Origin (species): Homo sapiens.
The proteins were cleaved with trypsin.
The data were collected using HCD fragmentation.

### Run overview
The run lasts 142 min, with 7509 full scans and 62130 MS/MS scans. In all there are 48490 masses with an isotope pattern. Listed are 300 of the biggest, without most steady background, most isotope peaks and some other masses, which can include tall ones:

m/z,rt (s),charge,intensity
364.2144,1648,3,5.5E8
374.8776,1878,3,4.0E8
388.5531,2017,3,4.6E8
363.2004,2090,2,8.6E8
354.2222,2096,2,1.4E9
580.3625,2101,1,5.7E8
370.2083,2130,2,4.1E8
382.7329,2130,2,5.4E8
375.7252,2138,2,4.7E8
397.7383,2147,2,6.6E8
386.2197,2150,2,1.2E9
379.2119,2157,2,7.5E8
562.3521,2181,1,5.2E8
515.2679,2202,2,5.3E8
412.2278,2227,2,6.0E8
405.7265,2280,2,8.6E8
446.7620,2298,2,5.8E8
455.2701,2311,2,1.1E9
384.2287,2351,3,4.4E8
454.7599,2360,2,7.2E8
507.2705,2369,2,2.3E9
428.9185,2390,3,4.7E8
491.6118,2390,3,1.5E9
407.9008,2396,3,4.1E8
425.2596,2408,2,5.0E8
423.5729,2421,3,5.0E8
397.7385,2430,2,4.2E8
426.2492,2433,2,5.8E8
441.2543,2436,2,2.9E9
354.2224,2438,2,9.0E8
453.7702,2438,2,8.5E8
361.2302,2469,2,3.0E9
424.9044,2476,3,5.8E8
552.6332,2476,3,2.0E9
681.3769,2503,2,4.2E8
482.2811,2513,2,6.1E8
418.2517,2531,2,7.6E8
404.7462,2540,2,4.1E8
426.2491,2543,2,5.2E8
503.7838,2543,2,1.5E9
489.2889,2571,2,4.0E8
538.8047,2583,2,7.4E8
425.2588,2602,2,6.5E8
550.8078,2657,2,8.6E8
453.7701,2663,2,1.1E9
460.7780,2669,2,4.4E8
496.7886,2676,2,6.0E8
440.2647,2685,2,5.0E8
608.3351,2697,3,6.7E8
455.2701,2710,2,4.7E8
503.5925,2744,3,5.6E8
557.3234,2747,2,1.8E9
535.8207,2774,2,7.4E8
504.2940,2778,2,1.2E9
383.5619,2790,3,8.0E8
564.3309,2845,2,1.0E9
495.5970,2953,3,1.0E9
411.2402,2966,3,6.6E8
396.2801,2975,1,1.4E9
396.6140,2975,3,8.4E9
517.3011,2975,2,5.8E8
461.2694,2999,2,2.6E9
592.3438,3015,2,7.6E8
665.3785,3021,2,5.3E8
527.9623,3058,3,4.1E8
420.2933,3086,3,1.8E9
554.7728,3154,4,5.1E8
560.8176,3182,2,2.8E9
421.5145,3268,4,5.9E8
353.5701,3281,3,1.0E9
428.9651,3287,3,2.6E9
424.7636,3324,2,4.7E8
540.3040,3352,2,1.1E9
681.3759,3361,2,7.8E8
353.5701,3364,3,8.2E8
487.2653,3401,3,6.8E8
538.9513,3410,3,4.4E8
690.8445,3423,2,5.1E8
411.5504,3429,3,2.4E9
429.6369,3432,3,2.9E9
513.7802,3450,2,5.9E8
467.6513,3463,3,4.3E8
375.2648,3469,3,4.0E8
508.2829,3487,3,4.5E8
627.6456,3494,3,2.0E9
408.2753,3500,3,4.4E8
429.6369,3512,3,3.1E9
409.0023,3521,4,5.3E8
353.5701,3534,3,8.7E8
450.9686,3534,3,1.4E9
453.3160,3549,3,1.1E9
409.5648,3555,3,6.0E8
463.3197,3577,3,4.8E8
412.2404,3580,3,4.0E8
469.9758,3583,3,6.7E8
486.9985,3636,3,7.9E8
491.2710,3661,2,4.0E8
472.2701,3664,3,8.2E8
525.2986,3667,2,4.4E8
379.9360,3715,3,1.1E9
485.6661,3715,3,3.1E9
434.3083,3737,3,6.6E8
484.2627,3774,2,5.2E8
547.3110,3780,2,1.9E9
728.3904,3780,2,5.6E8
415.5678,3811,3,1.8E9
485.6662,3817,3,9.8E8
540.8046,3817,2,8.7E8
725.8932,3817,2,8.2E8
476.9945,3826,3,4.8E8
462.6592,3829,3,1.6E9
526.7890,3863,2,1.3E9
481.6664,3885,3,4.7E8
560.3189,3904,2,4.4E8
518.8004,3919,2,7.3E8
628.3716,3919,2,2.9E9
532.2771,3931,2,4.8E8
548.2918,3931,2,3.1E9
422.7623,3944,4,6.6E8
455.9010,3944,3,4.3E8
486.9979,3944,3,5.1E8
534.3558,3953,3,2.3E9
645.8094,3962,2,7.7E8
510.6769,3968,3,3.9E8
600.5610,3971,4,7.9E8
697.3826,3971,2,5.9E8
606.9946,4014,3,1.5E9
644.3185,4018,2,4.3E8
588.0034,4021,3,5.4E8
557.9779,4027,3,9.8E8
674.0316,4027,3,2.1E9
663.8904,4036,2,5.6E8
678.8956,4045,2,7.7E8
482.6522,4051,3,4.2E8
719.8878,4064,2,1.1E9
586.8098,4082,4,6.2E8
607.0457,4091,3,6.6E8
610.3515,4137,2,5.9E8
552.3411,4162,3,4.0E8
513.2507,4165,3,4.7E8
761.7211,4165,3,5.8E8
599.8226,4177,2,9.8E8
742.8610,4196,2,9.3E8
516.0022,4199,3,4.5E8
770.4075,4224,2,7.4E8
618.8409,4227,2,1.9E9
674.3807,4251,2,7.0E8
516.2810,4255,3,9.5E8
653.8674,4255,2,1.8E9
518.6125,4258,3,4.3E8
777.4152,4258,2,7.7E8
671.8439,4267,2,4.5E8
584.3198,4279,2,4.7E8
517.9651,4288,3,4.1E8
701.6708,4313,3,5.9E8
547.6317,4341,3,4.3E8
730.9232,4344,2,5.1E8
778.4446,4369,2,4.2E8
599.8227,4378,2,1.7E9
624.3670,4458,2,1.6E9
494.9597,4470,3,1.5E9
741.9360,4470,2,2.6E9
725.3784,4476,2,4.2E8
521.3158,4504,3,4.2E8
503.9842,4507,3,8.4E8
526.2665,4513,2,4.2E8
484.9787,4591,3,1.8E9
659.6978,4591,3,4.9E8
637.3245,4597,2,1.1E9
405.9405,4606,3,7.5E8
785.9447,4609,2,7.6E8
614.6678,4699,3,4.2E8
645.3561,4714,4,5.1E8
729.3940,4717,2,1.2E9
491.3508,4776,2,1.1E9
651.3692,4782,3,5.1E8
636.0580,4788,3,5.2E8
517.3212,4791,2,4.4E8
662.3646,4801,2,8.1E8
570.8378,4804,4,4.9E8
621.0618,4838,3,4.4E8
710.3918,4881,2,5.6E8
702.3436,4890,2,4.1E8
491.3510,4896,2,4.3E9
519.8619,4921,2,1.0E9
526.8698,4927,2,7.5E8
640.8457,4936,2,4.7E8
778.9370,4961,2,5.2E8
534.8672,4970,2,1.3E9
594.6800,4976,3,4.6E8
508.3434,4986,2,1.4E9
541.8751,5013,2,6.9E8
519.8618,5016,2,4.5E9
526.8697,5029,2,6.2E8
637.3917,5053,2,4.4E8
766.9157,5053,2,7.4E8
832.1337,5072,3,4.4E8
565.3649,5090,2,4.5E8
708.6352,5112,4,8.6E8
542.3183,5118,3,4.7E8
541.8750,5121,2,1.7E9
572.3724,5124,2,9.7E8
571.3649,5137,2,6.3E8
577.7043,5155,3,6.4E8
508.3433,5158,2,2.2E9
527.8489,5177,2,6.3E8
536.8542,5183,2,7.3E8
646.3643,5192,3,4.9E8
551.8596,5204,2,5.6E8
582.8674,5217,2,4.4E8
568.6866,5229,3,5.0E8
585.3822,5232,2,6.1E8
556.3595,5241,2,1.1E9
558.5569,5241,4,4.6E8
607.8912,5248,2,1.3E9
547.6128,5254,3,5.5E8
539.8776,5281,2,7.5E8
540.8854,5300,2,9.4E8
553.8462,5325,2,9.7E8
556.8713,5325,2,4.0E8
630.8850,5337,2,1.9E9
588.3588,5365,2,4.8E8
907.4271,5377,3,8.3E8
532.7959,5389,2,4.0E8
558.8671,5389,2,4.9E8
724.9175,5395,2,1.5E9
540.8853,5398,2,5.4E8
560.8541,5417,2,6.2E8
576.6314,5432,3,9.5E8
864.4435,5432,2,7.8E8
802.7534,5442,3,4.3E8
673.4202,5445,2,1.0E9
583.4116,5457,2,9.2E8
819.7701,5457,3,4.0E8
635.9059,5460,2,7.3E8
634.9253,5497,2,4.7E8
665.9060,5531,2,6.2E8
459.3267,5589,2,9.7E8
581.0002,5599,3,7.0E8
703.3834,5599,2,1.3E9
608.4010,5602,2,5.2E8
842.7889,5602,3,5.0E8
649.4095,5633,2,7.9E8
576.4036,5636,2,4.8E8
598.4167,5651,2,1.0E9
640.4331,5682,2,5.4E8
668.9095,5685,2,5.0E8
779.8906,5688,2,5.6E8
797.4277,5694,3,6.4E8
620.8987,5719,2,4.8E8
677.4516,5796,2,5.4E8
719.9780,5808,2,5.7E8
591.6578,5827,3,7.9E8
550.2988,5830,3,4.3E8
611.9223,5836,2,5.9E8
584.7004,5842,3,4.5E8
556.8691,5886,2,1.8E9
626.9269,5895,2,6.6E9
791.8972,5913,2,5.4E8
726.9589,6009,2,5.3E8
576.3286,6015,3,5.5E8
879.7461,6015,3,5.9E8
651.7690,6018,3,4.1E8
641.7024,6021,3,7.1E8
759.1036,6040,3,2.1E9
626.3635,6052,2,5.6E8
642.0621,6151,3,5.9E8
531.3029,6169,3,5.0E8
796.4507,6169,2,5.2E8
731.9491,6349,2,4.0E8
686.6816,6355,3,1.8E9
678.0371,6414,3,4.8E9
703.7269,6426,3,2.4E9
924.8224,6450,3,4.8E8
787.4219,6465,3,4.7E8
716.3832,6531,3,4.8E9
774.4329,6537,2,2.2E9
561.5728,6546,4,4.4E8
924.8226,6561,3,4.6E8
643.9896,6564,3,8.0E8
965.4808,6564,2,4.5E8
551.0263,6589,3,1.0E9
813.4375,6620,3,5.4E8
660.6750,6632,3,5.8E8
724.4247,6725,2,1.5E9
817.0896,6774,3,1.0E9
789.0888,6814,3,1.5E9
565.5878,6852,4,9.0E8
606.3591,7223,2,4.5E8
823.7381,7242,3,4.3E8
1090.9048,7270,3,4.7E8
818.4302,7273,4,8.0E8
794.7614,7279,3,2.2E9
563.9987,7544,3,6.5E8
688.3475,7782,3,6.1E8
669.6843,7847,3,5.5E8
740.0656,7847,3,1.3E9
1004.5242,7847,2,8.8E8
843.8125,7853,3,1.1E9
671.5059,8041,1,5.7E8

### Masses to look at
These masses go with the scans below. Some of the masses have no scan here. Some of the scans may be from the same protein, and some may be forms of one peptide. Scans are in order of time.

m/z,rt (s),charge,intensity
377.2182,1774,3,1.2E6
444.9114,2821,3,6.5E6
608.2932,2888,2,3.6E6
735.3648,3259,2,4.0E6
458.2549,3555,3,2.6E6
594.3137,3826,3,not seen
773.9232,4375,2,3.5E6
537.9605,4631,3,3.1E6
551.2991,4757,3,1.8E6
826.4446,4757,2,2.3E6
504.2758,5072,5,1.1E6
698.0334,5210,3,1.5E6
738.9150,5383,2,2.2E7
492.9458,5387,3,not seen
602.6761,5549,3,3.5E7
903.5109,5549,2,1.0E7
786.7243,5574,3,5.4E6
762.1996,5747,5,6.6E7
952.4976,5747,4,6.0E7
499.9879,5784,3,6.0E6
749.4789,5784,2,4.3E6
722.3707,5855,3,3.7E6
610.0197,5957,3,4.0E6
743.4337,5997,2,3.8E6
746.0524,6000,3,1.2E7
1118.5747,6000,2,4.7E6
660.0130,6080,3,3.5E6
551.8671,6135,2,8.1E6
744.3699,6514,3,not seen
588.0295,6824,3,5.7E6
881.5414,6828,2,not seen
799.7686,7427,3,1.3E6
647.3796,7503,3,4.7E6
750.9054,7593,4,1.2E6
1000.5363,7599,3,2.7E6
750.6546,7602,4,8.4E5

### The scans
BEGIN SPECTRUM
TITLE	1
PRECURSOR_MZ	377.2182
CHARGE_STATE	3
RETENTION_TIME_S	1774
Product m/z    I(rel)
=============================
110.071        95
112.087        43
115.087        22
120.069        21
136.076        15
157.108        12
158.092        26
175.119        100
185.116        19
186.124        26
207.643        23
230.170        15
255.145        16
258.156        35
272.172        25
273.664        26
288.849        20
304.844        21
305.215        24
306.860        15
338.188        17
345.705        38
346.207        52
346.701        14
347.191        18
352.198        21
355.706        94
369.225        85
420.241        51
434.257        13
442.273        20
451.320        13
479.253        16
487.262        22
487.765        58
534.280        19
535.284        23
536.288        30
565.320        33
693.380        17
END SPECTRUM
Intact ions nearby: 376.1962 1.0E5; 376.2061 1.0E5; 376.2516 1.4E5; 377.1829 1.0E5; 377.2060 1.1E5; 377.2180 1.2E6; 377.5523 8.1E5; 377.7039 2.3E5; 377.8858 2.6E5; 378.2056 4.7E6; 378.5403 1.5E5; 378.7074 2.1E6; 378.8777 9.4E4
Assignments: imm. R-NH3 at 112.087, y1-H2O+ at 157.108, y1-NH3+ at 158.092, y1+ at 175.119, y3++ at 185.116, y2-NH3+ at 255.145, y2+ at 272.172, tag ion at 305.215, y6-NH3++ at 347.191, y3-NH3+ at 352.198, y6++ at 355.706, y3+ at 369.225, b1+ at 420.241, y5-NH3+ at 565.320, y6-NH3+ at 693.380
Proposed sequence: [+304.2071]-DQGRPPR
Confidence in the match: fairly confident, 95%

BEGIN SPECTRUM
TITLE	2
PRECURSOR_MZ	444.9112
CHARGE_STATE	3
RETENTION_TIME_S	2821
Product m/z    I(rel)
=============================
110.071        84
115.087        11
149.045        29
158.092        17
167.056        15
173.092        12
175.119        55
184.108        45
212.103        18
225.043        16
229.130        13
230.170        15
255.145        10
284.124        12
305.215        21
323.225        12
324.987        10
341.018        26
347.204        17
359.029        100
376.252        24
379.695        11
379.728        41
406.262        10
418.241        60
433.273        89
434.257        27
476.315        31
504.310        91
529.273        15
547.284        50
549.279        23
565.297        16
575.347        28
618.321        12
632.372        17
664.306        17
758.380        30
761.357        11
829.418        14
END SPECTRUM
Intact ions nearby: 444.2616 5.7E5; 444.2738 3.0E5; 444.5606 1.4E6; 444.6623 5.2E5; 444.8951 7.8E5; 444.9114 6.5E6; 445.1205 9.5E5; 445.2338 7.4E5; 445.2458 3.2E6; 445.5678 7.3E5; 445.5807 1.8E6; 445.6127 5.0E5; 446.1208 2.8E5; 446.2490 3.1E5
Assignments: y1-NH3+ at 158.092, y1+ at 175.119, y2-NH3+ at 229.130, tag ion at 305.215, b1+ at 376.252, y8++ at 379.695, b2+ at 433.273, a3+ at 476.315, b3+ at 504.310, b4+ at 575.347, b5+ at 632.372, y8+ at 758.380, y9+ at 829.418
Proposed sequence: [+304.2071]-AGAAGAASPEAR
Confidence in the match: confident, 99%

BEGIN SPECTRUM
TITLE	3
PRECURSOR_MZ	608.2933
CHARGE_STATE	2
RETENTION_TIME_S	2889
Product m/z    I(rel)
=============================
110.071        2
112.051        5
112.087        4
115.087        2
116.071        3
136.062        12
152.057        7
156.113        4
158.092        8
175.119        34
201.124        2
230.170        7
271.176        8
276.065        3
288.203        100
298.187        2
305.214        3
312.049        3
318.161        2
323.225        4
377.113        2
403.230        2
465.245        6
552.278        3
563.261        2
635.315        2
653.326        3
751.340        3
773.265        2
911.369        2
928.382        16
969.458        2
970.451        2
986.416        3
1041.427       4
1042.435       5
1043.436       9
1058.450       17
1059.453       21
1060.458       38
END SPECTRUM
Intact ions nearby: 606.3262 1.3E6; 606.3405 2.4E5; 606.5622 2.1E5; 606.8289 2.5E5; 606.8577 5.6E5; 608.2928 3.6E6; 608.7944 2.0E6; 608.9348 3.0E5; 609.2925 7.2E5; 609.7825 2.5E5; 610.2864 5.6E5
Assignments: imm. R-NH3 at 112.087, y1-NH3+ at 158.092, y1+ at 175.119, y2-NH3+ at 271.176, internal-C[+57.0215]D at 276.065, y2+ at 288.203, tag ion at 305.214, internal-TC[+57.0215]D at 377.113, y3+ at 403.230, b1+ at 465.245, b2+ at 552.278, y4+ at 563.261, b3-H2O+ at 635.315, b3+ at 653.326, y6+ at 751.340, b5+ at 928.382
Proposed sequence: [+304.2071]-C[+57.0215]STC[+57.0215]DLR
Confidence in the match: confident, 99%

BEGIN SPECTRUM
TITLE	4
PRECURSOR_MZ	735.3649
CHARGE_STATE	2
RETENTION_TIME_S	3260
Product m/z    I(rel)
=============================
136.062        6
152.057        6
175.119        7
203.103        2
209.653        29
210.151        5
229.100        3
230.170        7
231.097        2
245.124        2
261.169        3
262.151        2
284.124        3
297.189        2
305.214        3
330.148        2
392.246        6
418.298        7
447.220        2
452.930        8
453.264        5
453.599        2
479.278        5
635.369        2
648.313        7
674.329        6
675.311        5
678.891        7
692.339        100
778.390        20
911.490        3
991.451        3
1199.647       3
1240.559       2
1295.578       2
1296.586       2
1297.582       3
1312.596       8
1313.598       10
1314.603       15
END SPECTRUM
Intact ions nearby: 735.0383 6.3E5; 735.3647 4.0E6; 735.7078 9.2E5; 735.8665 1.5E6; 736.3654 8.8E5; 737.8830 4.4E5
Assignments: y1+ at 175.119, internal-TT at 203.103, internal-PM at 229.100, y2-NH3+ at 245.124, y2+ at 262.151, tag ion at 305.214, internal-PMT at 330.148, b1+ at 392.246, y4-NH3+ at 447.220, b2+ at 479.278, y6-H2O+ at 674.329, y6-NH3+ at 675.311, y6+ at 692.339, b5+ at 778.390, y9+ at 991.451
Proposed sequence: [+304.2071]-SSPSDPMTTSR
Confidence in the match: confident, 99%

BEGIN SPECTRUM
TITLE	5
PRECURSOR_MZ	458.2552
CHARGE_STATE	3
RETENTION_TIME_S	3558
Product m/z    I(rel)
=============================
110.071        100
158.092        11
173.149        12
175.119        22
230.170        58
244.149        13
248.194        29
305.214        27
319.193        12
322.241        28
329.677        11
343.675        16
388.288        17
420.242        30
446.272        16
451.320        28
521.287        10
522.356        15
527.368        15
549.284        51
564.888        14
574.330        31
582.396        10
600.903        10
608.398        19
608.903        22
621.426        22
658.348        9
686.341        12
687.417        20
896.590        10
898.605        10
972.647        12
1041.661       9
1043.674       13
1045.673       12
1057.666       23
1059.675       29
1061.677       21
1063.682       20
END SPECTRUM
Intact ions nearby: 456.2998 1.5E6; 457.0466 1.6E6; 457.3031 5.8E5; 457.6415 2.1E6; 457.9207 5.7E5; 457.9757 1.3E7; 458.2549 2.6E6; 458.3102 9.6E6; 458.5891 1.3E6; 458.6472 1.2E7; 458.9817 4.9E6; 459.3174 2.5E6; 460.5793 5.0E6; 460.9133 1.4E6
Assignments: imm. H at 110.071, y1-NH3+ at 158.092, y1+ at 175.119, tag ion at 305.214, b3++ at 343.675, b1+ at 420.242, y4+ at 446.272, a2+ at 521.287, b2+ at 549.284, y5+ at 574.330, a3+ at 658.348, b3+ at 686.341, y6+ at 687.417
Proposed sequence: [+304.2071]-DEHLQGLTR
Confidence in the match: confident, 99%

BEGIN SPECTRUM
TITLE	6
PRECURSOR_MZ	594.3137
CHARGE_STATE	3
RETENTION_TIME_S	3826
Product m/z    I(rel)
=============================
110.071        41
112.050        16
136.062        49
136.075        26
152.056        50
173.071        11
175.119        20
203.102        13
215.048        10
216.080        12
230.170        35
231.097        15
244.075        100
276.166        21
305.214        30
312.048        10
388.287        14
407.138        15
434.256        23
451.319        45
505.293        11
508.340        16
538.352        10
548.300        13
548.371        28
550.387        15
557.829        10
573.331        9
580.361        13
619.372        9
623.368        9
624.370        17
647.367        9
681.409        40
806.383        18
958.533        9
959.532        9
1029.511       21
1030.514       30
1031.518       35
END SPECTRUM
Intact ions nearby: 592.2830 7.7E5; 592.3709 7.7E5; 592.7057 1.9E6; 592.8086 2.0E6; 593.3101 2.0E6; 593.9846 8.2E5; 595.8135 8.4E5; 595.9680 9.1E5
Assignments: none made
Proposed sequence: unassigned

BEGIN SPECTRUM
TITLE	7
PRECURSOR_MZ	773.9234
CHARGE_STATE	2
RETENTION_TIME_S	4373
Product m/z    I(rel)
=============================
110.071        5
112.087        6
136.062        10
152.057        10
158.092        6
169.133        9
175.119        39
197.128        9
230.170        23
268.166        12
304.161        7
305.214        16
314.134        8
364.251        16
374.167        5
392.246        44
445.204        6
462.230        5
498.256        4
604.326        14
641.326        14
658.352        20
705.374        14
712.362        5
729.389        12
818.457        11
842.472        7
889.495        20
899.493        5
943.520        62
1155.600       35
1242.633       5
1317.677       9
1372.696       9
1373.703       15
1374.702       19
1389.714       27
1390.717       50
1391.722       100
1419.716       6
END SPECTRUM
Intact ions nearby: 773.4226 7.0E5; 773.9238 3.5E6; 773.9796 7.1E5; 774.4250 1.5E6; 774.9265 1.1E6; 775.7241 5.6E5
Assignments: imm. R-NH3 at 112.087, y1-NH3+ at 158.092, internal-PV-CO at 169.133, y1+ at 175.119, internal-PV at 197.128, internal-APV at 268.166, y2+ at 304.161, tag ion at 305.214, internal-PDT at 314.134, a1+ at 364.251, y3-NH3+ at 374.167, b1+ at 392.246, y4-NH3+ at 445.204, y4+ at 462.230, internal-PDTLA at 498.256, b3+ at 604.326, y6-NH3+ at 641.326, y6+ at 658.352, b4+ at 705.374, y7-NH3+ at 712.362, y7+ at 729.389, b5+ at 818.457, y8+ at 842.472, b6+ at 889.495, y9+ at 943.520, y11+ at 1155.600
Proposed sequence: [+304.2071]-SPDTLAPVASER
Confidence in the match: confident, 99%

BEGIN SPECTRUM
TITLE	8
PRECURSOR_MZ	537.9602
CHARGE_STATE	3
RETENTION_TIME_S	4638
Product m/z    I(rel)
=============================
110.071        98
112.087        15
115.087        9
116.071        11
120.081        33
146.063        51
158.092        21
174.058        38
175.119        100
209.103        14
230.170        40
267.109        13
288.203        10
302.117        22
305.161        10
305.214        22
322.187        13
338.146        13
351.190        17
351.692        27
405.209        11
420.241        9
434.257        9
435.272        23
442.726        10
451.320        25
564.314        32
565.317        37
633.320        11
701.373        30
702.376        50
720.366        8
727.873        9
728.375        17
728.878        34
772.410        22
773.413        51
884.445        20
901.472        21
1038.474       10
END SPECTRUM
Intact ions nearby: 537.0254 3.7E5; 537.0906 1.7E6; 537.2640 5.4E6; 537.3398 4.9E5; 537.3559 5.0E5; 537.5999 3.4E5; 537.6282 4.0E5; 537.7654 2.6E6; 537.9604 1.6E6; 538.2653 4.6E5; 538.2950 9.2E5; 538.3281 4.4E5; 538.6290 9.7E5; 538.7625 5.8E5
Assignments: imm. R-NH3 at 112.087, imm. F at 120.081, y1-NH3+ at 158.092, y1+ at 175.119, tag ion at 305.214, y3+ at 405.209, y5+ at 633.320, y8+ at 1038.474
Proposed sequence: [+304.2071]-IREFEVETER
Confidence in the match: fairly confident, 90%

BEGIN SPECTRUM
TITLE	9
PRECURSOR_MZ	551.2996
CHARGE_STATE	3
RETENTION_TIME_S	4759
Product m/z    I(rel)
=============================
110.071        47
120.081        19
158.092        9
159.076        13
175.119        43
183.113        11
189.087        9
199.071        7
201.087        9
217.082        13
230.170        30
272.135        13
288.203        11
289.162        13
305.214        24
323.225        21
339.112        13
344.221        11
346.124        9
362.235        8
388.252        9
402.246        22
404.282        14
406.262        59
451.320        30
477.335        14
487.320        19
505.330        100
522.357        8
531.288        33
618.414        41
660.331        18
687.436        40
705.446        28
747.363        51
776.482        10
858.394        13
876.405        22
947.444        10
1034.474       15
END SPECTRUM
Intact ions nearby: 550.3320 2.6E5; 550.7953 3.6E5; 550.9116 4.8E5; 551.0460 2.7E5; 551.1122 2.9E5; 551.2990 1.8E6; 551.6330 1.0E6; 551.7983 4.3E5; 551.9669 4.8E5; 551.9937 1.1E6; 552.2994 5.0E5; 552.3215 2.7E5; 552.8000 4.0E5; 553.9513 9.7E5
Assignments: y1-NH3+ at 158.092, internal-SA at 159.076, y1+ at 175.119, internal-ES-CO at 189.087, internal-ES-H2O at 199.071, internal-AE at 201.087, internal-ES at 217.082, y2-NH3+ at 272.135, y2+ at 289.162, tag ion at 305.214, internal-ESE at 346.124, y3+ at 402.246, b1+ at 406.262, a2+ at 477.335, b2-H2O+ at 487.320, b2+ at 505.330, y4+ at 531.288, b3+ at 618.414, y5+ at 660.331, b4-H2O+ at 687.436, b4+ at 705.446, y6+ at 747.363, b5+ at 776.482, y7-H2O+ at 858.394, y7+ at 876.405, y8+ at 947.444, y9+ at 1034.474
Proposed sequence: [+304.2071]-TVLSAESEELNR
Confidence in the match: confident, 99%

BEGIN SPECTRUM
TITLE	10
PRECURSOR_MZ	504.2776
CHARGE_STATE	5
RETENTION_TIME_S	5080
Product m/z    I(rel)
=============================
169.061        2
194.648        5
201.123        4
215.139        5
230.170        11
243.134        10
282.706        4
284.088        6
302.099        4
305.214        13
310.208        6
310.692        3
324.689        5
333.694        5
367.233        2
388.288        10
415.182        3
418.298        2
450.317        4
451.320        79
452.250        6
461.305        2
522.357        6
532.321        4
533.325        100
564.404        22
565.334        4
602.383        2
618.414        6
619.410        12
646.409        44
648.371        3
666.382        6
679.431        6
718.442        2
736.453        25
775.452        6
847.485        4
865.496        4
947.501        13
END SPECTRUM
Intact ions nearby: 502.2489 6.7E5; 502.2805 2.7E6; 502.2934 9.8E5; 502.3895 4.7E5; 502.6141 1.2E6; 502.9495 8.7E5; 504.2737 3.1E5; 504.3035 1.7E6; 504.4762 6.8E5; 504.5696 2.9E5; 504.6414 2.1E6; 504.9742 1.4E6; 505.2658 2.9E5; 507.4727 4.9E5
Assignments: none made
Proposed sequence: no confident match

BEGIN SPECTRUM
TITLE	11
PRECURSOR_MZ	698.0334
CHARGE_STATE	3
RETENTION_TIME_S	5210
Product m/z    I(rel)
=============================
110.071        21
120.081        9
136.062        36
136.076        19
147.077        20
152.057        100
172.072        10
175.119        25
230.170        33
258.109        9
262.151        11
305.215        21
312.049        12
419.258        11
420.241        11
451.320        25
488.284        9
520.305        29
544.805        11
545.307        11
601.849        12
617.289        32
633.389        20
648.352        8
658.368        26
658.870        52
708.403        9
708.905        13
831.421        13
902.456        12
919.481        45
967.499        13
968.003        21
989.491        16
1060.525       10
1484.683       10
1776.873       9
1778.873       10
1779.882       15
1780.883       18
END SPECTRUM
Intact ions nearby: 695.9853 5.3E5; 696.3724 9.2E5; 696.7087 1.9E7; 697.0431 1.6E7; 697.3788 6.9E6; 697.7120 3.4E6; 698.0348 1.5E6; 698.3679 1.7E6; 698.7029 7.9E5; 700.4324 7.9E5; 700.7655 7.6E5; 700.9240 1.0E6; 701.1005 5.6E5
Assignments: y1+ at 175.119, y2+ at 262.151, tag ion at 305.215, b1+ at 419.258, b2+ at 520.305, y5+ at 617.289, b3+ at 633.389, y7+ at 831.421, y8+ at 902.456, b6+ at 919.481, y9+ at 989.491, y10+ at 1060.525
Proposed sequence: [+304.2071]-NTLNGDLASATIPEESR
Confidence in the match: confident, 99%

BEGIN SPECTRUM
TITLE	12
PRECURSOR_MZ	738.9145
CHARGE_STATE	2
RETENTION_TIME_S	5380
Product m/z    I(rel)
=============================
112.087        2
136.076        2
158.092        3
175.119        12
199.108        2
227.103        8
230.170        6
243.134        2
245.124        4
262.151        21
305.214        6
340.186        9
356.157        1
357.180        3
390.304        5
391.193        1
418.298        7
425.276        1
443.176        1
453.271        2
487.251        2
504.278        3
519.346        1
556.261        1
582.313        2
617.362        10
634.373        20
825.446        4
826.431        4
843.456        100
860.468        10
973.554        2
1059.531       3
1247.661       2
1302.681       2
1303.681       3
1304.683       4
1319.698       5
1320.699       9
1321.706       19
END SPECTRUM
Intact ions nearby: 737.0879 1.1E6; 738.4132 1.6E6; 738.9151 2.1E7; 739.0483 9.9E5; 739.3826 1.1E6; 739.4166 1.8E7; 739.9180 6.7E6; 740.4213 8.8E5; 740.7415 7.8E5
Assignments: imm. R-NH3 at 112.087, y1-NH3+ at 158.092, y1+ at 175.119, internal-PE-CO at 199.108, internal-PE at 227.103, internal-EI at 243.134, y2-NH3+ at 245.124, y2+ at 262.151, tag ion at 305.214, internal-PEI at 340.186, a1+ at 390.304, y3+ at 391.193, b1+ at 418.298, internal-TDPE at 443.176, internal-PEIL at 453.271, y4-NH3+ at 487.251, y4+ at 504.278, b2+ at 519.346, internal-PEILE at 582.313, y5+ at 617.362, b3+ at 634.373, y7-H2O+ at 825.446, y7-NH3+ at 826.431, y7+ at 843.456, b5+ at 860.468, b6+ at 973.554, y9+ at 1059.531
Proposed sequence: [+304.2071]-ITDPEILESR
Confidence in the match: confident, 99%

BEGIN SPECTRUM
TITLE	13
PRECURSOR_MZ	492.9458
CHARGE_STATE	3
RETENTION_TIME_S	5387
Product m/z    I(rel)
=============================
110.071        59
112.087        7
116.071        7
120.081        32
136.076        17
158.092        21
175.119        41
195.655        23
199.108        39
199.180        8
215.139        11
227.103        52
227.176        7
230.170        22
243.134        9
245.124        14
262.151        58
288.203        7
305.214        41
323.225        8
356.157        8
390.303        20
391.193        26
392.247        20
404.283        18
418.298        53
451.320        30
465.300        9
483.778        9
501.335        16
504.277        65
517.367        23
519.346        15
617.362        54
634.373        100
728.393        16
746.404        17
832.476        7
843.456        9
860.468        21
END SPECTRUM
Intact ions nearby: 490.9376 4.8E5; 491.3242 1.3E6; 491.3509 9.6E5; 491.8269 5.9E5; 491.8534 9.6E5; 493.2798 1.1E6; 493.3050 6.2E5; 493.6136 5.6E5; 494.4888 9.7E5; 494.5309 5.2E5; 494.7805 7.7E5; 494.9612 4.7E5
The same neutral mass as scan 12, at another charge and at about the same time. Shared peaks include scan 12's b3+, b5+, y1+, y2+, y3+, y4+, y5+ and y7+.
Assignments: imm. R-NH3 at 112.087, y1-NH3+ at 158.092, y1+ at 175.119, internal-PE-CO at 199.108, internal-IL-CO at 199.180, internal-EI-CO at 215.139, internal-PE at 227.103, internal-IL at 227.176, internal-EI at 243.134, y2-NH3+ at 245.124, y2+ at 262.151, tag ion at 305.214, a1+ at 390.303, y3+ at 391.193, b1+ at 418.298, b2-H2O+ at 501.335, y4+ at 504.277, b2+ at 519.346, y5+ at 617.362, b3+ at 634.373, y6-H2O+ at 728.393, y6+ at 746.404, a5+ at 832.476, y7+ at 843.456, b5+ at 860.468
Proposed sequence: [+304.2071]-ITDPEILESR
Confidence in the match: confident, 99%

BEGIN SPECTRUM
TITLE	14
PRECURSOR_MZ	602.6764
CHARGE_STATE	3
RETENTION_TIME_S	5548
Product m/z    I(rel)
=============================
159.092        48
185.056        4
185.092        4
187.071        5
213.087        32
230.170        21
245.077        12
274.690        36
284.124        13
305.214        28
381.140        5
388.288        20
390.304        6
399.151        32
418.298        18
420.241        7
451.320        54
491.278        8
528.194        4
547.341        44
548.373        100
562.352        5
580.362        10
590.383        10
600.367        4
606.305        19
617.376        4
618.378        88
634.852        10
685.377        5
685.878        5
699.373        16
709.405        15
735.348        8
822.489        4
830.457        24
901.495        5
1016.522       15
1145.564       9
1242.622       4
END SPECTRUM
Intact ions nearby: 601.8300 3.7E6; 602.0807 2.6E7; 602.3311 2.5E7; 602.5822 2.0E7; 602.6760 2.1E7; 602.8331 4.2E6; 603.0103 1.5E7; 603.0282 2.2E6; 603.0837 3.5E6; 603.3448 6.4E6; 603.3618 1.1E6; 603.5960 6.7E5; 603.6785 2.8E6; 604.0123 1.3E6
Assignments: internal-PD-CO at 185.092, internal-DA at 187.071, internal-PD at 213.087, internal-DE at 245.077, y2++ at 274.690, internal-APD at 284.124, tag ion at 305.214, a1+ at 390.304, internal-PDAD at 399.151, b1+ at 418.298, y1+ at 451.320, internal-PDADE at 528.194, b2+ at 547.341, y2+ at 548.373, a3+ at 590.383, b3-H2O+ at 600.367, b3+ at 618.378, b5+ at 830.457, b6+ at 901.495, b7+ at 1016.522, b8+ at 1145.564
Proposed sequence: [+304.2071]-LEAPDADELPK[+304.2071]
Confidence in the match: confident, 99%

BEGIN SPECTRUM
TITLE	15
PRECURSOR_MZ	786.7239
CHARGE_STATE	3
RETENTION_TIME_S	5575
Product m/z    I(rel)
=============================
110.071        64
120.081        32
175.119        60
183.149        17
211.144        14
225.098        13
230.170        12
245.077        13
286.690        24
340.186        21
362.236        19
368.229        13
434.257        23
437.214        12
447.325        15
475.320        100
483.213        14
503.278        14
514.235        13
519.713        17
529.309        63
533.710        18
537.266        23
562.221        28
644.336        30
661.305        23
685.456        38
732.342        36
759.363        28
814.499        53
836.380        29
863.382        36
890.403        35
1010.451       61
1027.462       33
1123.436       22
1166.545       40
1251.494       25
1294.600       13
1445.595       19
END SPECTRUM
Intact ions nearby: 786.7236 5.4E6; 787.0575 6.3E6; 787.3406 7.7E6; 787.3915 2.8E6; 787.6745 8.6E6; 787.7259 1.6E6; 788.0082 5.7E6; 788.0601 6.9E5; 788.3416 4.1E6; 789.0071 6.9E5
Assignments: imm. H at 110.071, y1+ at 175.119, internal-LP-CO at 183.149, internal-LP at 211.144, internal-ED at 245.077, internal-PLE at 340.186, b1+ at 362.236, y3-NH3+ at 368.229, a2+ at 447.325, b2+ at 475.320, y9++ at 514.235, y5+ at 529.309, y6+ at 644.336, b4+ at 685.456, y7+ at 759.363, b5+ at 814.499, y8+ at 890.403, y9+ at 1027.462, y13+ at 1445.595
Proposed sequence: [+304.2071]-GLPLEVSSEDHMDDGSPIR
Confidence in the match: confident, 99%

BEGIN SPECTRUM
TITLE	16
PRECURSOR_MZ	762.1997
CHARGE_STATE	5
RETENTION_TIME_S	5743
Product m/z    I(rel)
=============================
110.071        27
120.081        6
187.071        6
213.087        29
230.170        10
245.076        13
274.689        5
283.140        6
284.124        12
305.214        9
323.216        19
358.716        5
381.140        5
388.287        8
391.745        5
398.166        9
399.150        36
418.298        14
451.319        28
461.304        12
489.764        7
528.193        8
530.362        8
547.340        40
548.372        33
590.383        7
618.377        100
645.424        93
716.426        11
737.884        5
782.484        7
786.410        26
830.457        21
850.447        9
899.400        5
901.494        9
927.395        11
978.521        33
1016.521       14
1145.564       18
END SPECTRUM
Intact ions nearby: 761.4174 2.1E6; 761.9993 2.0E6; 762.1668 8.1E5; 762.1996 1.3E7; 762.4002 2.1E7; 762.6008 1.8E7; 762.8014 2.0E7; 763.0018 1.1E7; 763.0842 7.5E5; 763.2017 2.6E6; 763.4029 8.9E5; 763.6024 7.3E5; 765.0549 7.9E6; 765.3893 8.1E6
Against scan 14, the neutral mass is about 2000.95 Da heavier. The peaks in common include that scan's b3+, b5+, b6+, b7+, b8+, y1+, y2+ and y2++.
Assignments: imm. H at 110.071, imm. F at 120.081, internal-DA at 187.071, internal-PD at 213.087, internal-DE at 245.076, y2++ at 274.689, internal-PGQ at 283.140, internal-APD at 284.124, tag ion at 305.214, y3++ at 323.216, y4++ at 391.745, internal-DPGQ at 398.166, internal-PDAD at 399.150, b1+ at 418.298, y1+ at 451.319, internal-PDADE at 528.193, y2-H2O+ at 530.362, b2+ at 547.340, y2+ at 548.372, a3+ at 590.383, b3+ at 618.377, y3+ at 645.424, internal-PK[+304.2071]GE at 716.426, y10++ at 737.884, y4+ at 782.484, y11++ at 786.410, b5+ at 830.457, y17+++ at 850.447, b6+ at 901.494, internal-PK[+304.2071]GEFD at 978.521, b7+ at 1016.521, b8+ at 1145.564
Proposed sequence: [+304.2071]-LEAPDADELPK[+304.2071]GEFDPGQDTYQHPPK[+304.2071]
Confidence in the match: confident, 99%

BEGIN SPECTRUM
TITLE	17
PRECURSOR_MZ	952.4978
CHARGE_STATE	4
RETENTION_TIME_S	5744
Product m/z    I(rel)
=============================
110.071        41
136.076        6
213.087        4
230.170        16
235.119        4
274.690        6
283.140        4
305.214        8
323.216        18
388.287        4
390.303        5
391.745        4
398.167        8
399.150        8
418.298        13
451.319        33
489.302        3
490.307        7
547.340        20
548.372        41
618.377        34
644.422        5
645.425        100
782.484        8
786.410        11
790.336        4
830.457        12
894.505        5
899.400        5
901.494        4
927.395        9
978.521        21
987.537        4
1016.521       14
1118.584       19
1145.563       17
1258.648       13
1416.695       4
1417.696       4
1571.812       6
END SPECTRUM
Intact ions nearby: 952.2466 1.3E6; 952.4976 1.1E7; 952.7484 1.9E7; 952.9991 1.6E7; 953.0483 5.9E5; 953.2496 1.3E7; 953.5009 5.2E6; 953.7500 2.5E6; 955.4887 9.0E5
Same neutral mass as scan 16, at another charge and at about the same time. The peaks in common include scan 16's y1+, y2+, y2++, y3+, y3++, y4+, y4++ and y11++.
Assignments: imm. H at 110.071, imm. Y at 136.076, internal-PD at 213.087, internal-HP at 235.119, y2++ at 274.690, internal-PGQ at 283.140, tag ion at 305.214, y3++ at 323.216, a1+ at 390.303, y4++ at 391.745, internal-DPGQ at 398.167, internal-PDAD at 399.150, b1+ at 418.298, y1+ at 451.319, b2+ at 547.340, y2+ at 548.372, b3+ at 618.377, y3+ at 645.425, y4+ at 782.484, y11++ at 786.410, b5+ at 830.457, b11++ at 894.505, b6+ at 901.494, internal-PK[+304.2071]GEFD at 978.521, b13++ at 987.537, b7+ at 1016.521, b15++ at 1118.584, b8+ at 1145.563, b9+ at 1258.648, y11+ at 1571.812
Proposed sequence: [+304.2071]-LEAPDADELPK[+304.2071]GEFDPGQDTYQHPPK[+304.2071]
Confidence in the match: confident, 99%

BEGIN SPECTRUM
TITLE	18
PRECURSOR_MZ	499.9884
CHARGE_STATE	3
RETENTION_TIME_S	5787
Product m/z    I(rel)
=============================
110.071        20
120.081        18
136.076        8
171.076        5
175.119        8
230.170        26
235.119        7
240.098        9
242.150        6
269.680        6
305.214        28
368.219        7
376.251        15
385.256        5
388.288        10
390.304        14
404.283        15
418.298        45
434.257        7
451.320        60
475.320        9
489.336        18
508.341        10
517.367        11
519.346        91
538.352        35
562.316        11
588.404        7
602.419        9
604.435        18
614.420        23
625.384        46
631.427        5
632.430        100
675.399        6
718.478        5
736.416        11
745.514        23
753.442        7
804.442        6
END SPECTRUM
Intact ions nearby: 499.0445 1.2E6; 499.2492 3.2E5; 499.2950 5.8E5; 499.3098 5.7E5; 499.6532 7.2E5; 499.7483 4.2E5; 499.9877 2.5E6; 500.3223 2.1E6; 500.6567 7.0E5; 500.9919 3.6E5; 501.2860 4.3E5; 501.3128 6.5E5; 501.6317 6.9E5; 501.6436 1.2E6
Assignments: internal-LQ at 242.150, y2++ at 269.680, tag ion at 305.214, y4-H2O++ at 368.219, a1+ at 390.304, b1+ at 418.298, y1+ at 451.320, b2+ at 519.346, y2+ at 538.352, a3+ at 604.435, b3-H2O+ at 614.420, y3+ at 625.384, b3+ at 632.430, y4-NH3+ at 736.416, b4+ at 745.514, y4+ at 753.442
Proposed sequence: [+304.2071]-ITLLQSSK[+304.2071]
Confidence in the match: confident, 99%

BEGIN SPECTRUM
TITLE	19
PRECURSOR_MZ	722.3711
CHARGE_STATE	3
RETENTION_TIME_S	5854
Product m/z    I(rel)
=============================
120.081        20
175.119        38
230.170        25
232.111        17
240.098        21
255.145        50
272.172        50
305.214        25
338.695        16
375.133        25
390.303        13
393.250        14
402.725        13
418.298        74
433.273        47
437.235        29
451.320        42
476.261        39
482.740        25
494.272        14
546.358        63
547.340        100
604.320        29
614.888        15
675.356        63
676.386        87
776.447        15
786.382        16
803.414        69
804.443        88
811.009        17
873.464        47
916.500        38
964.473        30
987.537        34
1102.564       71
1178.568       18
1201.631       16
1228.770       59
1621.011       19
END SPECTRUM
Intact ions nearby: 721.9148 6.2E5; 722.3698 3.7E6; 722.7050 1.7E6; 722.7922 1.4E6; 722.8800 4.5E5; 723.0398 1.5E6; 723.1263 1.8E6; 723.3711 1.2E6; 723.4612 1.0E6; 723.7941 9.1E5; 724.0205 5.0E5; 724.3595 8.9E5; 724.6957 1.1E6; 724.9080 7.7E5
Assignments: imm. F at 120.081, y1+ at 175.119, y2-NH3+ at 255.145, y2+ at 272.172, tag ion at 305.214, internal-C[+57.0215]VD at 375.133, a1+ at 390.303, b1+ at 418.298, y4+ at 476.261, y9++ at 494.272, b2+ at 547.340, y5+ at 604.320, y6+ at 675.356, b3+ at 676.386, a4+ at 776.447, y7-NH3+ at 786.382, y7+ at 803.414, b4+ at 804.443, y8+ at 916.500, b5+ at 964.473, y9+ at 987.537, y10+ at 1102.564, b7+ at 1178.568, y11+ at 1201.631
Proposed sequence: [+304.2071]-LEEQC[+57.0215]VDALQAQGFPR
Confidence in the match: confident, 99%

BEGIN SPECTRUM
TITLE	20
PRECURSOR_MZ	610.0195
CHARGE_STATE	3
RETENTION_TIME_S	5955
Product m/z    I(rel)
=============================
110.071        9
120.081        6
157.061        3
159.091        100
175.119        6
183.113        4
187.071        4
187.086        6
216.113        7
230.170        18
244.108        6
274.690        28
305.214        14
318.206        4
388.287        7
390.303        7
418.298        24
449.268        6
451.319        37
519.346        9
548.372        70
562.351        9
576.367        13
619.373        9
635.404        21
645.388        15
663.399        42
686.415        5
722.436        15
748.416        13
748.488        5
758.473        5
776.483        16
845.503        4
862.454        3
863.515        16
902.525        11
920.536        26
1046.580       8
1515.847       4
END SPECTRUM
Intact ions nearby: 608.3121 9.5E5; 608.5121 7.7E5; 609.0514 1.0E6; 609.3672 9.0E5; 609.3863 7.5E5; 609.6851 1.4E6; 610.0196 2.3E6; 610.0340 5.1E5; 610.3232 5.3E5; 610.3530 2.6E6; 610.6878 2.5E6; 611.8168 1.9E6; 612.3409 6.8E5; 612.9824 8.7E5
Assignments: imm. W at 159.091, internal-GW-CO at 216.113, internal-GW at 244.108, y2++ at 274.690, tag ion at 305.214, y3++ at 318.206, a1+ at 390.303, b1+ at 418.298, y1+ at 451.319, b2+ at 519.346, y2+ at 548.372, b3+ at 576.367, y3+ at 635.404, b4-H2O+ at 645.388, b4+ at 663.399, y4+ at 722.436, a5+ at 748.488, b5-H2O+ at 758.473, b5+ at 776.483, b6-H2O+ at 845.503, b6+ at 863.515, b7-H2O+ at 902.525, b7+ at 920.536
Proposed sequence: [+304.2071]-LTGSLSGWSSPK[+304.2071]
Confidence in the match: confident, 99%

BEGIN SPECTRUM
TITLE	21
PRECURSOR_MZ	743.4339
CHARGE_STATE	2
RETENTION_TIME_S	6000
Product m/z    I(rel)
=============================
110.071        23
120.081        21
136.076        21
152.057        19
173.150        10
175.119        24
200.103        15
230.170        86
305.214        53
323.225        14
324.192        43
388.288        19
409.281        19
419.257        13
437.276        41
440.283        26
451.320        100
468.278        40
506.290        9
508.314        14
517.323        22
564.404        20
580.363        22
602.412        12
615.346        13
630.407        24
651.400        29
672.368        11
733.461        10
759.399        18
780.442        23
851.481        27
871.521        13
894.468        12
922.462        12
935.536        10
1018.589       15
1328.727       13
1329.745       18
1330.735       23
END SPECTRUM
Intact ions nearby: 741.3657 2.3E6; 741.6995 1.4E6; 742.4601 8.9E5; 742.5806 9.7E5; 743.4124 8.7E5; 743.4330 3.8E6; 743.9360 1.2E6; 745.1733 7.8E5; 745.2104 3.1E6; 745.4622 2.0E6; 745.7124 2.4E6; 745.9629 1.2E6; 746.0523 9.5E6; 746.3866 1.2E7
Assignments: imm. F at 120.081, imm. Y at 136.076, tag ion at 305.214, a1+ at 440.283, y1+ at 451.320, b1+ at 468.278, y2+ at 564.404, b2+ at 615.346, b3+ at 672.368, b4+ at 759.399, y5+ at 871.521, a5+ at 894.468, b5+ at 922.462, y6+ at 1018.589
Proposed sequence: [+304.2071]-YFGSYLK[+304.2071]
Confidence in the match: confident, 99%

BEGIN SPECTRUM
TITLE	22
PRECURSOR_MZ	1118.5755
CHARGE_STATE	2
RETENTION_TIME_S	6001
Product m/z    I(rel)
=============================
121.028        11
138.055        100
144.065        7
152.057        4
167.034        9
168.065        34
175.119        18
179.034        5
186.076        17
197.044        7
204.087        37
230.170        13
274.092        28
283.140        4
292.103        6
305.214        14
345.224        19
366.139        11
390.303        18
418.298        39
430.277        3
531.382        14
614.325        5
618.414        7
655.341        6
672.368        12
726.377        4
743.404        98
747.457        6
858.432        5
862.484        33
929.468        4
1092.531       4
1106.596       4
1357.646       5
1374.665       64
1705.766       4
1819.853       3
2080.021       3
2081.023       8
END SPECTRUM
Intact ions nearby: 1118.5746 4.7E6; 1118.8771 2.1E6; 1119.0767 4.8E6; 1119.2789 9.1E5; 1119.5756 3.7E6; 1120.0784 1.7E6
Assignments: y1+ at 175.119, internal-PAN at 283.140, tag ion at 305.214, y3+ at 345.224, a1+ at 390.303, b1+ at 418.298, b2+ at 531.382, b3+ at 618.414, y6-NH3+ at 655.341, y6+ at 672.368, y7-NH3+ at 726.377, y7+ at 743.404, b4+ at 747.457, y8+ at 858.432, b5+ at 862.484, y9+ at 929.468, y10+ at 1092.531, y13-NH3+ at 1357.646, y13+ at 1374.665, y16+ at 1705.766
Proposed sequence: [+304.2071]-LLSEDPANYADAPTEGIR
Confidence in the match: confident, 99%

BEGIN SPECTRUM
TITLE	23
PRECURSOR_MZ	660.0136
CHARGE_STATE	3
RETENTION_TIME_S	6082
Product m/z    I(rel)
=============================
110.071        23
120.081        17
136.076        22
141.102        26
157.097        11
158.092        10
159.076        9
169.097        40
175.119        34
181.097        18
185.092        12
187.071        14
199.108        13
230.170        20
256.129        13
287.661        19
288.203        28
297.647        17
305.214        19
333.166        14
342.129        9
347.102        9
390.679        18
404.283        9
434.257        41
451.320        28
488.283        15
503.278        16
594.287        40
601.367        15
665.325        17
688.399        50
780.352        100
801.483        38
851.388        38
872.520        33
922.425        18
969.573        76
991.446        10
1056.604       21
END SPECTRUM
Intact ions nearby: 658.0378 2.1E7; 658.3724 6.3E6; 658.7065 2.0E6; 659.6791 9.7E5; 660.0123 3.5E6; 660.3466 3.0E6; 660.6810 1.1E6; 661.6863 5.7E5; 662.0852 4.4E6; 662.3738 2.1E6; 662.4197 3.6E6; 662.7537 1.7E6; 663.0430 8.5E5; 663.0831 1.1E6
Assignments: internal-PA-CO at 141.102, internal-SP-CO at 157.097, y1-NH3+ at 158.092, internal-AS at 159.076, internal-PA at 169.097, y1+ at 175.119, internal-SP at 185.092, internal-AD at 187.071, internal-ASP at 256.129, y2+ at 288.203, tag ion at 305.214, internal-C[+57.0215]AD at 347.102, b1+ at 434.257, y4+ at 488.283, b2+ at 594.287, y5+ at 601.367, b3+ at 665.325, y6+ at 688.399, b4+ at 780.352, y7+ at 801.483, b5+ at 851.388, y8+ at 872.520, b6+ at 922.425, y9+ at 969.573, b7-H2O+ at 991.446, y10+ at 1056.604
Proposed sequence: [+304.2071]-EC[+57.0215]ADAASPALSLAELR
Confidence in the match: confident, 99%

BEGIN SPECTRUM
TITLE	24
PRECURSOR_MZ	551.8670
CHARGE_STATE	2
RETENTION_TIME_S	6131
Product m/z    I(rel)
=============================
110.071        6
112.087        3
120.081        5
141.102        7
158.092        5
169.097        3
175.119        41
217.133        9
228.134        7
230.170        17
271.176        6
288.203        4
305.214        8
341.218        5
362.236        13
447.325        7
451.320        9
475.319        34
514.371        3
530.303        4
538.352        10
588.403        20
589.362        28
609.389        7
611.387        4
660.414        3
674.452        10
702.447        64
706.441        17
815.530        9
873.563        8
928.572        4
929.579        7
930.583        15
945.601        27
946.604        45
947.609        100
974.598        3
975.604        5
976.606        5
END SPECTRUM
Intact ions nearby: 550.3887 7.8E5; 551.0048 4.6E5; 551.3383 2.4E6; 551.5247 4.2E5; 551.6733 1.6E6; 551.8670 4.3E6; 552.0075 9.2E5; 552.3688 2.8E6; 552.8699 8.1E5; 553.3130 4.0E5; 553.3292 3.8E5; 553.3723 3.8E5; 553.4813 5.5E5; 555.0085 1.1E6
Assignments: imm. R-NH3 at 112.087, y1-NH3+ at 158.092, y1+ at 175.119, y2-NH3+ at 271.176, y2+ at 288.203, tag ion at 305.214, internal-LNL at 341.218, b1+ at 362.236, a2+ at 447.325, b2+ at 475.319, y4+ at 514.371, b3+ at 589.362, y5-NH3+ at 611.387, a4+ at 674.452, b4+ at 702.447, b5+ at 815.530
Proposed sequence: [+304.2071]-GLNLLIR
Confidence in the match: confident, 99%

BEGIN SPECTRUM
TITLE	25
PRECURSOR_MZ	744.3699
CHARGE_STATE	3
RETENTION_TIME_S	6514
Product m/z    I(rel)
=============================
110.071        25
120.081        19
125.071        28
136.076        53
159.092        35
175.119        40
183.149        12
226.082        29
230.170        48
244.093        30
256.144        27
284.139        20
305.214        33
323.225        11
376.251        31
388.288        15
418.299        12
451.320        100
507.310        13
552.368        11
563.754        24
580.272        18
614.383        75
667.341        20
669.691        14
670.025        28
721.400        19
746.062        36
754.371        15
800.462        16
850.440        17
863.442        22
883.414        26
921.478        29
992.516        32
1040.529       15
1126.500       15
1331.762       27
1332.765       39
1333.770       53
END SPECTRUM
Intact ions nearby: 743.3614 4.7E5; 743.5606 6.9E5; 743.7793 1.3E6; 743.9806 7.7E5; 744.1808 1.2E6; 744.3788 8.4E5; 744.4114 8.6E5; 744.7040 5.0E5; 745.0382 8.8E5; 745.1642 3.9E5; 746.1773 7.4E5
Assignments: imm. F at 120.081, y1+ at 175.119, tag ion at 305.214, b2+ at 507.310, b3+ at 667.341, y6+ at 721.400, b4+ at 754.371, y7+ at 850.440, b5+ at 883.414, y8+ at 921.478, y9+ at 992.516, b7+ at 1126.500
Proposed sequence: [+304.2071]-TTC[+57.0215]SENELAAEFTNAIR
Confidence in the match: confident, 99%

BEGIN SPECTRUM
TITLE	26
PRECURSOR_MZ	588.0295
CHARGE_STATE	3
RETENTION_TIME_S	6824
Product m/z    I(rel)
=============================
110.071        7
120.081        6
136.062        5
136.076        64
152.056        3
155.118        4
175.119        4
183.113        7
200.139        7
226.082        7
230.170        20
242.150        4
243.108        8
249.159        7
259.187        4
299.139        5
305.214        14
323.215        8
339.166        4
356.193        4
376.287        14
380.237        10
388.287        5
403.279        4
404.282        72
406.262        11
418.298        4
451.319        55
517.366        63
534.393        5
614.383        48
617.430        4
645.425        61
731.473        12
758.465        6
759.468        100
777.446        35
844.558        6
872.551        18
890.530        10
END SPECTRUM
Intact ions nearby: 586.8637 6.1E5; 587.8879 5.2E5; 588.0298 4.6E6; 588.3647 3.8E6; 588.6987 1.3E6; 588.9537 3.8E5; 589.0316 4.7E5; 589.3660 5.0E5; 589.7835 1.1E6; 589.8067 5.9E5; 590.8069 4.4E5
Assignments: imm. Y at 136.076, internal-IQ at 242.150, internal-QN at 243.108, tag ion at 305.214, internal-IQN at 356.193, a1+ at 376.287, b1+ at 404.282, y1+ at 451.319, b2+ at 517.366, y2+ at 614.383, a3+ at 617.430, b3+ at 645.425, a4+ at 731.473, b4+ at 759.468, y3+ at 777.446, a5+ at 844.558, b5+ at 872.551, y4+ at 890.530
Proposed sequence: [+304.2071]-VIQNIIYYK[+304.2071]
Confidence in the match: confident, 99%

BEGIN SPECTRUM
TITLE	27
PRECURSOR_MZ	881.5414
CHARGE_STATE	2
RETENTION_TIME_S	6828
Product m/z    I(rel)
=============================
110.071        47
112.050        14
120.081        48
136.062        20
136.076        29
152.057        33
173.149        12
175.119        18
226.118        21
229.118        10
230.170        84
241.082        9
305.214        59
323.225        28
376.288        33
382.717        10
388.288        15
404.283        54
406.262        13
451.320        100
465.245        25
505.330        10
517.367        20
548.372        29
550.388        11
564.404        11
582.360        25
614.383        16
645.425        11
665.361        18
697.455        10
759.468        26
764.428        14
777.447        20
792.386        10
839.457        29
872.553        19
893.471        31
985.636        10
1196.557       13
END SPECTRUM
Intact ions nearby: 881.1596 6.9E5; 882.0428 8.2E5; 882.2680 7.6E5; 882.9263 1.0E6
Same neutral mass as scan 26, at another charge and at about the same time. Recurring here: scan 26's b1+, b2+, b3+, b4+, b5+, y1+, y2+ and y3+.
Assignments: imm. Y at 136.076, tag ion at 305.214, a1+ at 376.288, b1+ at 404.283, y1+ at 451.320, b2+ at 517.367, y2+ at 614.383, b3+ at 645.425, b4+ at 759.468, y3+ at 777.447, b5+ at 872.553, b6+ at 985.636
Proposed sequence: [+304.2071]-VIQNIIYYK[+304.2071]
Confidence in the match: confident, 99%

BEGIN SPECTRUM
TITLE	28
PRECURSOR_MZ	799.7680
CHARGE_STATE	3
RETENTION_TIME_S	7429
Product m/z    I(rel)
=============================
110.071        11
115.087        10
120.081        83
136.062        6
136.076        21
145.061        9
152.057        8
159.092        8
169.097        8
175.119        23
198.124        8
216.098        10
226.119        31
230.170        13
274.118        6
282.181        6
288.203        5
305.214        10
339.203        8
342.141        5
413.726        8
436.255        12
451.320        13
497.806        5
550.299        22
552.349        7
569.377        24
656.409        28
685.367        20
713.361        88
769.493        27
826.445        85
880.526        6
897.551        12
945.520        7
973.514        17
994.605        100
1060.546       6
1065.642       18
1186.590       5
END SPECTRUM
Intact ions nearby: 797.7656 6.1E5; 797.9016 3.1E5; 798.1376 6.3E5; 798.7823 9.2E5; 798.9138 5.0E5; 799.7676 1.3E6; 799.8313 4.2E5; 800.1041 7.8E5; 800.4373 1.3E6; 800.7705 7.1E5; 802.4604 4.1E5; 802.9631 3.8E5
Assignments: imm. F at 120.081, imm. Y at 136.076, internal-SG at 145.061, internal-AP at 169.097, y1+ at 175.119, internal-PQ-CO at 198.124, internal-SQ at 216.098, internal-PQ at 226.119, internal-PAL at 282.181, y2+ at 288.203, tag ion at 305.214, internal-PQL at 339.203, b1+ at 436.255, y9++ at 497.806, b3+ at 550.299, y5-NH3+ at 552.349, y5+ at 569.377, y6+ at 656.409, a4+ at 685.367, b4+ at 713.361, y7+ at 769.493, b5+ at 826.445, y8-NH3+ at 880.526, y8+ at 897.551, a6+ at 945.520, b6+ at 973.514, y9+ at 994.605, b7+ at 1060.546, y10+ at 1065.642, b9-H2O+ at 1186.590
Proposed sequence: [+304.2071]-MGGYLFSGSQAPQLSPALLR
Confidence in the match: confident, 99%

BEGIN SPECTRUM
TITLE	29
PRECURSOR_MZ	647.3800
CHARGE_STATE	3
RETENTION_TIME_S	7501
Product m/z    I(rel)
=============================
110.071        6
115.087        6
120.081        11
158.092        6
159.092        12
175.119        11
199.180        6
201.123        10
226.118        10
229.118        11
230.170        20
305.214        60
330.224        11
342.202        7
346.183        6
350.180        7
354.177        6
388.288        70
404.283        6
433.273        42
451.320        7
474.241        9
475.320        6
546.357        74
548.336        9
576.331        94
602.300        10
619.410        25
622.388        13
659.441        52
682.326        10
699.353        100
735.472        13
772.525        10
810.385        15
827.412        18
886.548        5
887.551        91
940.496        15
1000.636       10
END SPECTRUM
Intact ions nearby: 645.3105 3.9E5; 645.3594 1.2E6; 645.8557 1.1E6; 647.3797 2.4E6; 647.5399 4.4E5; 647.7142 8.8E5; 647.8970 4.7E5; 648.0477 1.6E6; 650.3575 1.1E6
Assignments: y1-NH3+ at 158.092, y1+ at 175.119, internal-LD-CO at 201.123, internal-QP at 226.118, internal-LD at 229.118, tag ion at 305.214, internal-LLD at 342.202, y3+ at 346.183, y6++ at 350.180, internal-QPQ at 354.177, b1+ at 433.273, y4+ at 474.241, b2+ at 546.357, y5+ at 602.300, b3+ at 659.441, y6-NH3+ at 682.326, y6+ at 699.353, b4+ at 772.525, y7-NH3+ at 810.385, y7+ at 827.412, b5+ at 887.551, y8+ at 940.496, b6+ at 1000.636
Proposed sequence: [+304.2071]-QLLLDILQPQQNGR
Confidence in the match: confident, 99%

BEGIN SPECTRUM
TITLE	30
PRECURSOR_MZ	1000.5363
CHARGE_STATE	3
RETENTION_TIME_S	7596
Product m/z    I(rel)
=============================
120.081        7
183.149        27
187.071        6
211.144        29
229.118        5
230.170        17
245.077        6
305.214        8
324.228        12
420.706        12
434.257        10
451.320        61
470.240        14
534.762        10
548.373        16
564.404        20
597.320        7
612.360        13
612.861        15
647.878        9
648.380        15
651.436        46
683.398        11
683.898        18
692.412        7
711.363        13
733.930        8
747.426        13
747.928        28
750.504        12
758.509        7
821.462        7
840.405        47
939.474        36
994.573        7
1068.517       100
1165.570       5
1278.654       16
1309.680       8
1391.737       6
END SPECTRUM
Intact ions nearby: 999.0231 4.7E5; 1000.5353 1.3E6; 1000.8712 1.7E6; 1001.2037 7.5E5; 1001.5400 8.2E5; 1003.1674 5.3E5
Assignments: internal-PI-CO at 183.149, internal-GE at 187.071, internal-PI at 211.144, internal-EV at 229.118, internal-ED at 245.077, tag ion at 305.214, internal-PII at 324.228, b1+ at 434.257, y1+ at 451.320, y2+ at 564.404, b2+ at 597.320, y3+ at 651.436, b3+ at 711.363, y4+ at 750.504, b4+ at 840.405, b5+ at 939.474, y6+ at 994.573, b6+ at 1068.517, b7+ at 1165.570, b8+ at 1278.654, y9+ at 1309.680, b9+ at 1391.737
Proposed sequence: [+304.2071]-EYNEVEPIILSVGEEDEVSIK[+304.2071]
Confidence in the match: confident, 99%

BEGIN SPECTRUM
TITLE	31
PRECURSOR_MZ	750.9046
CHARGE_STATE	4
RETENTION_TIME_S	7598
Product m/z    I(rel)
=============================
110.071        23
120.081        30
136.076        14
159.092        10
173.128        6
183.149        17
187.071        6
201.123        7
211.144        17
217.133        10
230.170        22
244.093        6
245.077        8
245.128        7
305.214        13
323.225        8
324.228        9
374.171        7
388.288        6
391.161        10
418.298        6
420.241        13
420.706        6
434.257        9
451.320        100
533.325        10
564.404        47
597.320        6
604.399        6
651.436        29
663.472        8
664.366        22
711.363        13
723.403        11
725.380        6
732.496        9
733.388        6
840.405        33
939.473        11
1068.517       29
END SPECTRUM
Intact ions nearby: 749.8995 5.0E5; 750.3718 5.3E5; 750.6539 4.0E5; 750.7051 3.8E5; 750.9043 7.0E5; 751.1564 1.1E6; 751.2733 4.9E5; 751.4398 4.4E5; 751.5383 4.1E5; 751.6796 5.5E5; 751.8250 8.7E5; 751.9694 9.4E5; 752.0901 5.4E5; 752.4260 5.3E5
Assignments: imm. Y at 136.076, internal-LS-CO at 173.128, internal-PI-CO at 183.149, internal-GE at 187.071, internal-LS at 201.123, internal-PI at 211.144, internal-NE at 244.093, internal-ED at 245.077, tag ion at 305.214, internal-PII at 324.228, b1+ at 434.257, y1+ at 451.320, y2+ at 564.404, b2+ at 597.320, y3+ at 651.436, b3+ at 711.363, y4-H2O+ at 732.496, b4+ at 840.405, b5+ at 939.473, b6+ at 1068.517
Proposed sequence: [+304.2071]-EYNEVEPIILSVGEEDEVSIK[+304.2071] selected as M+1
Confidence in the match: fairly confident, 90%

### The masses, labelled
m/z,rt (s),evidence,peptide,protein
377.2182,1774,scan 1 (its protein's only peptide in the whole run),[+304.2071]-DQGRPPR,FAT4 (rests on one peptide)
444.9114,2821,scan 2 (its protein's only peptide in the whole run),[+304.2071]-AGAAGAASPEAR,BNIP5 (rests on one peptide)
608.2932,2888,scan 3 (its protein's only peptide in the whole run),[+304.2071]-C[+57.0215]STC[+57.0215]DLR,ZDHHC4 (rests on one peptide)
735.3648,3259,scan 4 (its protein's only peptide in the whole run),[+304.2071]-SSPSDPMTTSR,NOVA1 (rests on one peptide)
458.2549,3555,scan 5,[+304.2071]-DEHLQGLTR,FBXL12
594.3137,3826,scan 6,not assigned,-
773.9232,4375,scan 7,[+304.2071]-SPDTLAPVASER,CTIF
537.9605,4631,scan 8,[+304.2071]-IREFEVETER,MCC
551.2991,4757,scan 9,[+304.2071]-TVLSAESEELNR,MED23
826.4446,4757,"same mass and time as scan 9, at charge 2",[+304.2071]-TVLSAESEELNR,MED23
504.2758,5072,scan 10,not assigned,-
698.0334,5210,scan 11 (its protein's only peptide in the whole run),[+304.2071]-NTLNGDLASATIPEESR,PLEKHA3 (rests on one peptide)
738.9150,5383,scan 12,[+304.2071]-ITDPEILESR,OPLAH
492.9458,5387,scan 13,[+304.2071]-ITDPEILESR,OPLAH
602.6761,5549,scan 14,[+304.2071]-LEAPDADELPK[+304.2071],ACO2
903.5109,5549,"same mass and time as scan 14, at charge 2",[+304.2071]-LEAPDADELPK[+304.2071],ACO2
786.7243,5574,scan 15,[+304.2071]-GLPLEVSSEDHMDDGSPIR,OPLAH
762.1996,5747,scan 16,[+304.2071]-LEAPDADELPK[+304.2071]GEFDPGQDTYQHPPK[+304.2071],ACO2
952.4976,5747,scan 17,[+304.2071]-LEAPDADELPK[+304.2071]GEFDPGQDTYQHPPK[+304.2071],ACO2
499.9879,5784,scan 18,[+304.2071]-ITLLQSSK[+304.2071],CTIF
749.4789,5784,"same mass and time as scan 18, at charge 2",[+304.2071]-ITLLQSSK[+304.2071],CTIF
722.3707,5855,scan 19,[+304.2071]-LEEQC[+57.0215]VDALQAQGFPR,OPLAH
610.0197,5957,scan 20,[+304.2071]-LTGSLSGWSSPK[+304.2071],ACO2
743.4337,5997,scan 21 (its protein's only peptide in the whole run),[+304.2071]-YFGSYLK[+304.2071],STK25 (rests on one peptide)
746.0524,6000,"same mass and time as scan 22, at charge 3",[+304.2071]-LLSEDPANYADAPTEGIR,OPLAH
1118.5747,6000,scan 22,[+304.2071]-LLSEDPANYADAPTEGIR,OPLAH
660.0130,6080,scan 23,[+304.2071]-EC[+57.0215]ADAASPALSLAELR,MCC
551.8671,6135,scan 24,[+304.2071]-GLNLLIR,OPLAH
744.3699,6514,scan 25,[+304.2071]-TTC[+57.0215]SENELAAEFTNAIR,MCC
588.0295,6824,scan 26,[+304.2071]-VIQNIIYYK[+304.2071],PHKB
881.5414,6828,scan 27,[+304.2071]-VIQNIIYYK[+304.2071],PHKB
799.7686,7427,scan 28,[+304.2071]-MGGYLFSGSQAPQLSPALLR,FBXL12
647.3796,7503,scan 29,[+304.2071]-QLLLDILQPQQNGR,PHKB
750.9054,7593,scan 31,[+304.2071]-EYNEVEPIILSVGEEDEVSIK[+304.2071] selected as M+1,GFUS
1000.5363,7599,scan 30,[+304.2071]-EYNEVEPIILSVGEEDEVSIK[+304.2071],GFUS
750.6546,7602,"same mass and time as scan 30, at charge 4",[+304.2071]-EYNEVEPIILSVGEEDEVSIK[+304.2071],GFUS

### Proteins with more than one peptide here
- Scans 5 and 28: 2 peptides of F-box/LRR-repeat protein 12 (FBXL12, Q9NXK8). These scans cover residues 76-95 and 166-174 of its 326 residues.
- Scans 7 and 18: 2 peptides of CBP80/20-dependent translation initiation factor (CTIF, O43310). These scans cover residues 299-310 and 340-347 of its 598 residues.
- Scans 8, 23 and 25: 3 peptides of Colorectal mutant cancer protein (MCC, P23508). These scans cover residues 393-402 and 696-728 of its 829 residues.
- Scans 12, 13, 15, 19, 22 and 24: 5 peptides of 5-oxoprolinase (OPLAH, O14841). These scans cover residues 35-52, 554-569, 979-997, 1145-1154 and 1215-1221 of its 1288 residues.
- Scans 14, 16, 17 and 20: 3 peptides of Aconitate hydratase, mitochondrial (ACO2, Q99798). These scans cover residues 234-245 and 524-549 of its 780 residues.
- Scans 26, 27 and 29: 2 peptides of Phosphorylase b kinase regulatory subunit beta (PHKB, Q93100). These scans cover residues 830-838 and 909-922 of its 1093 residues.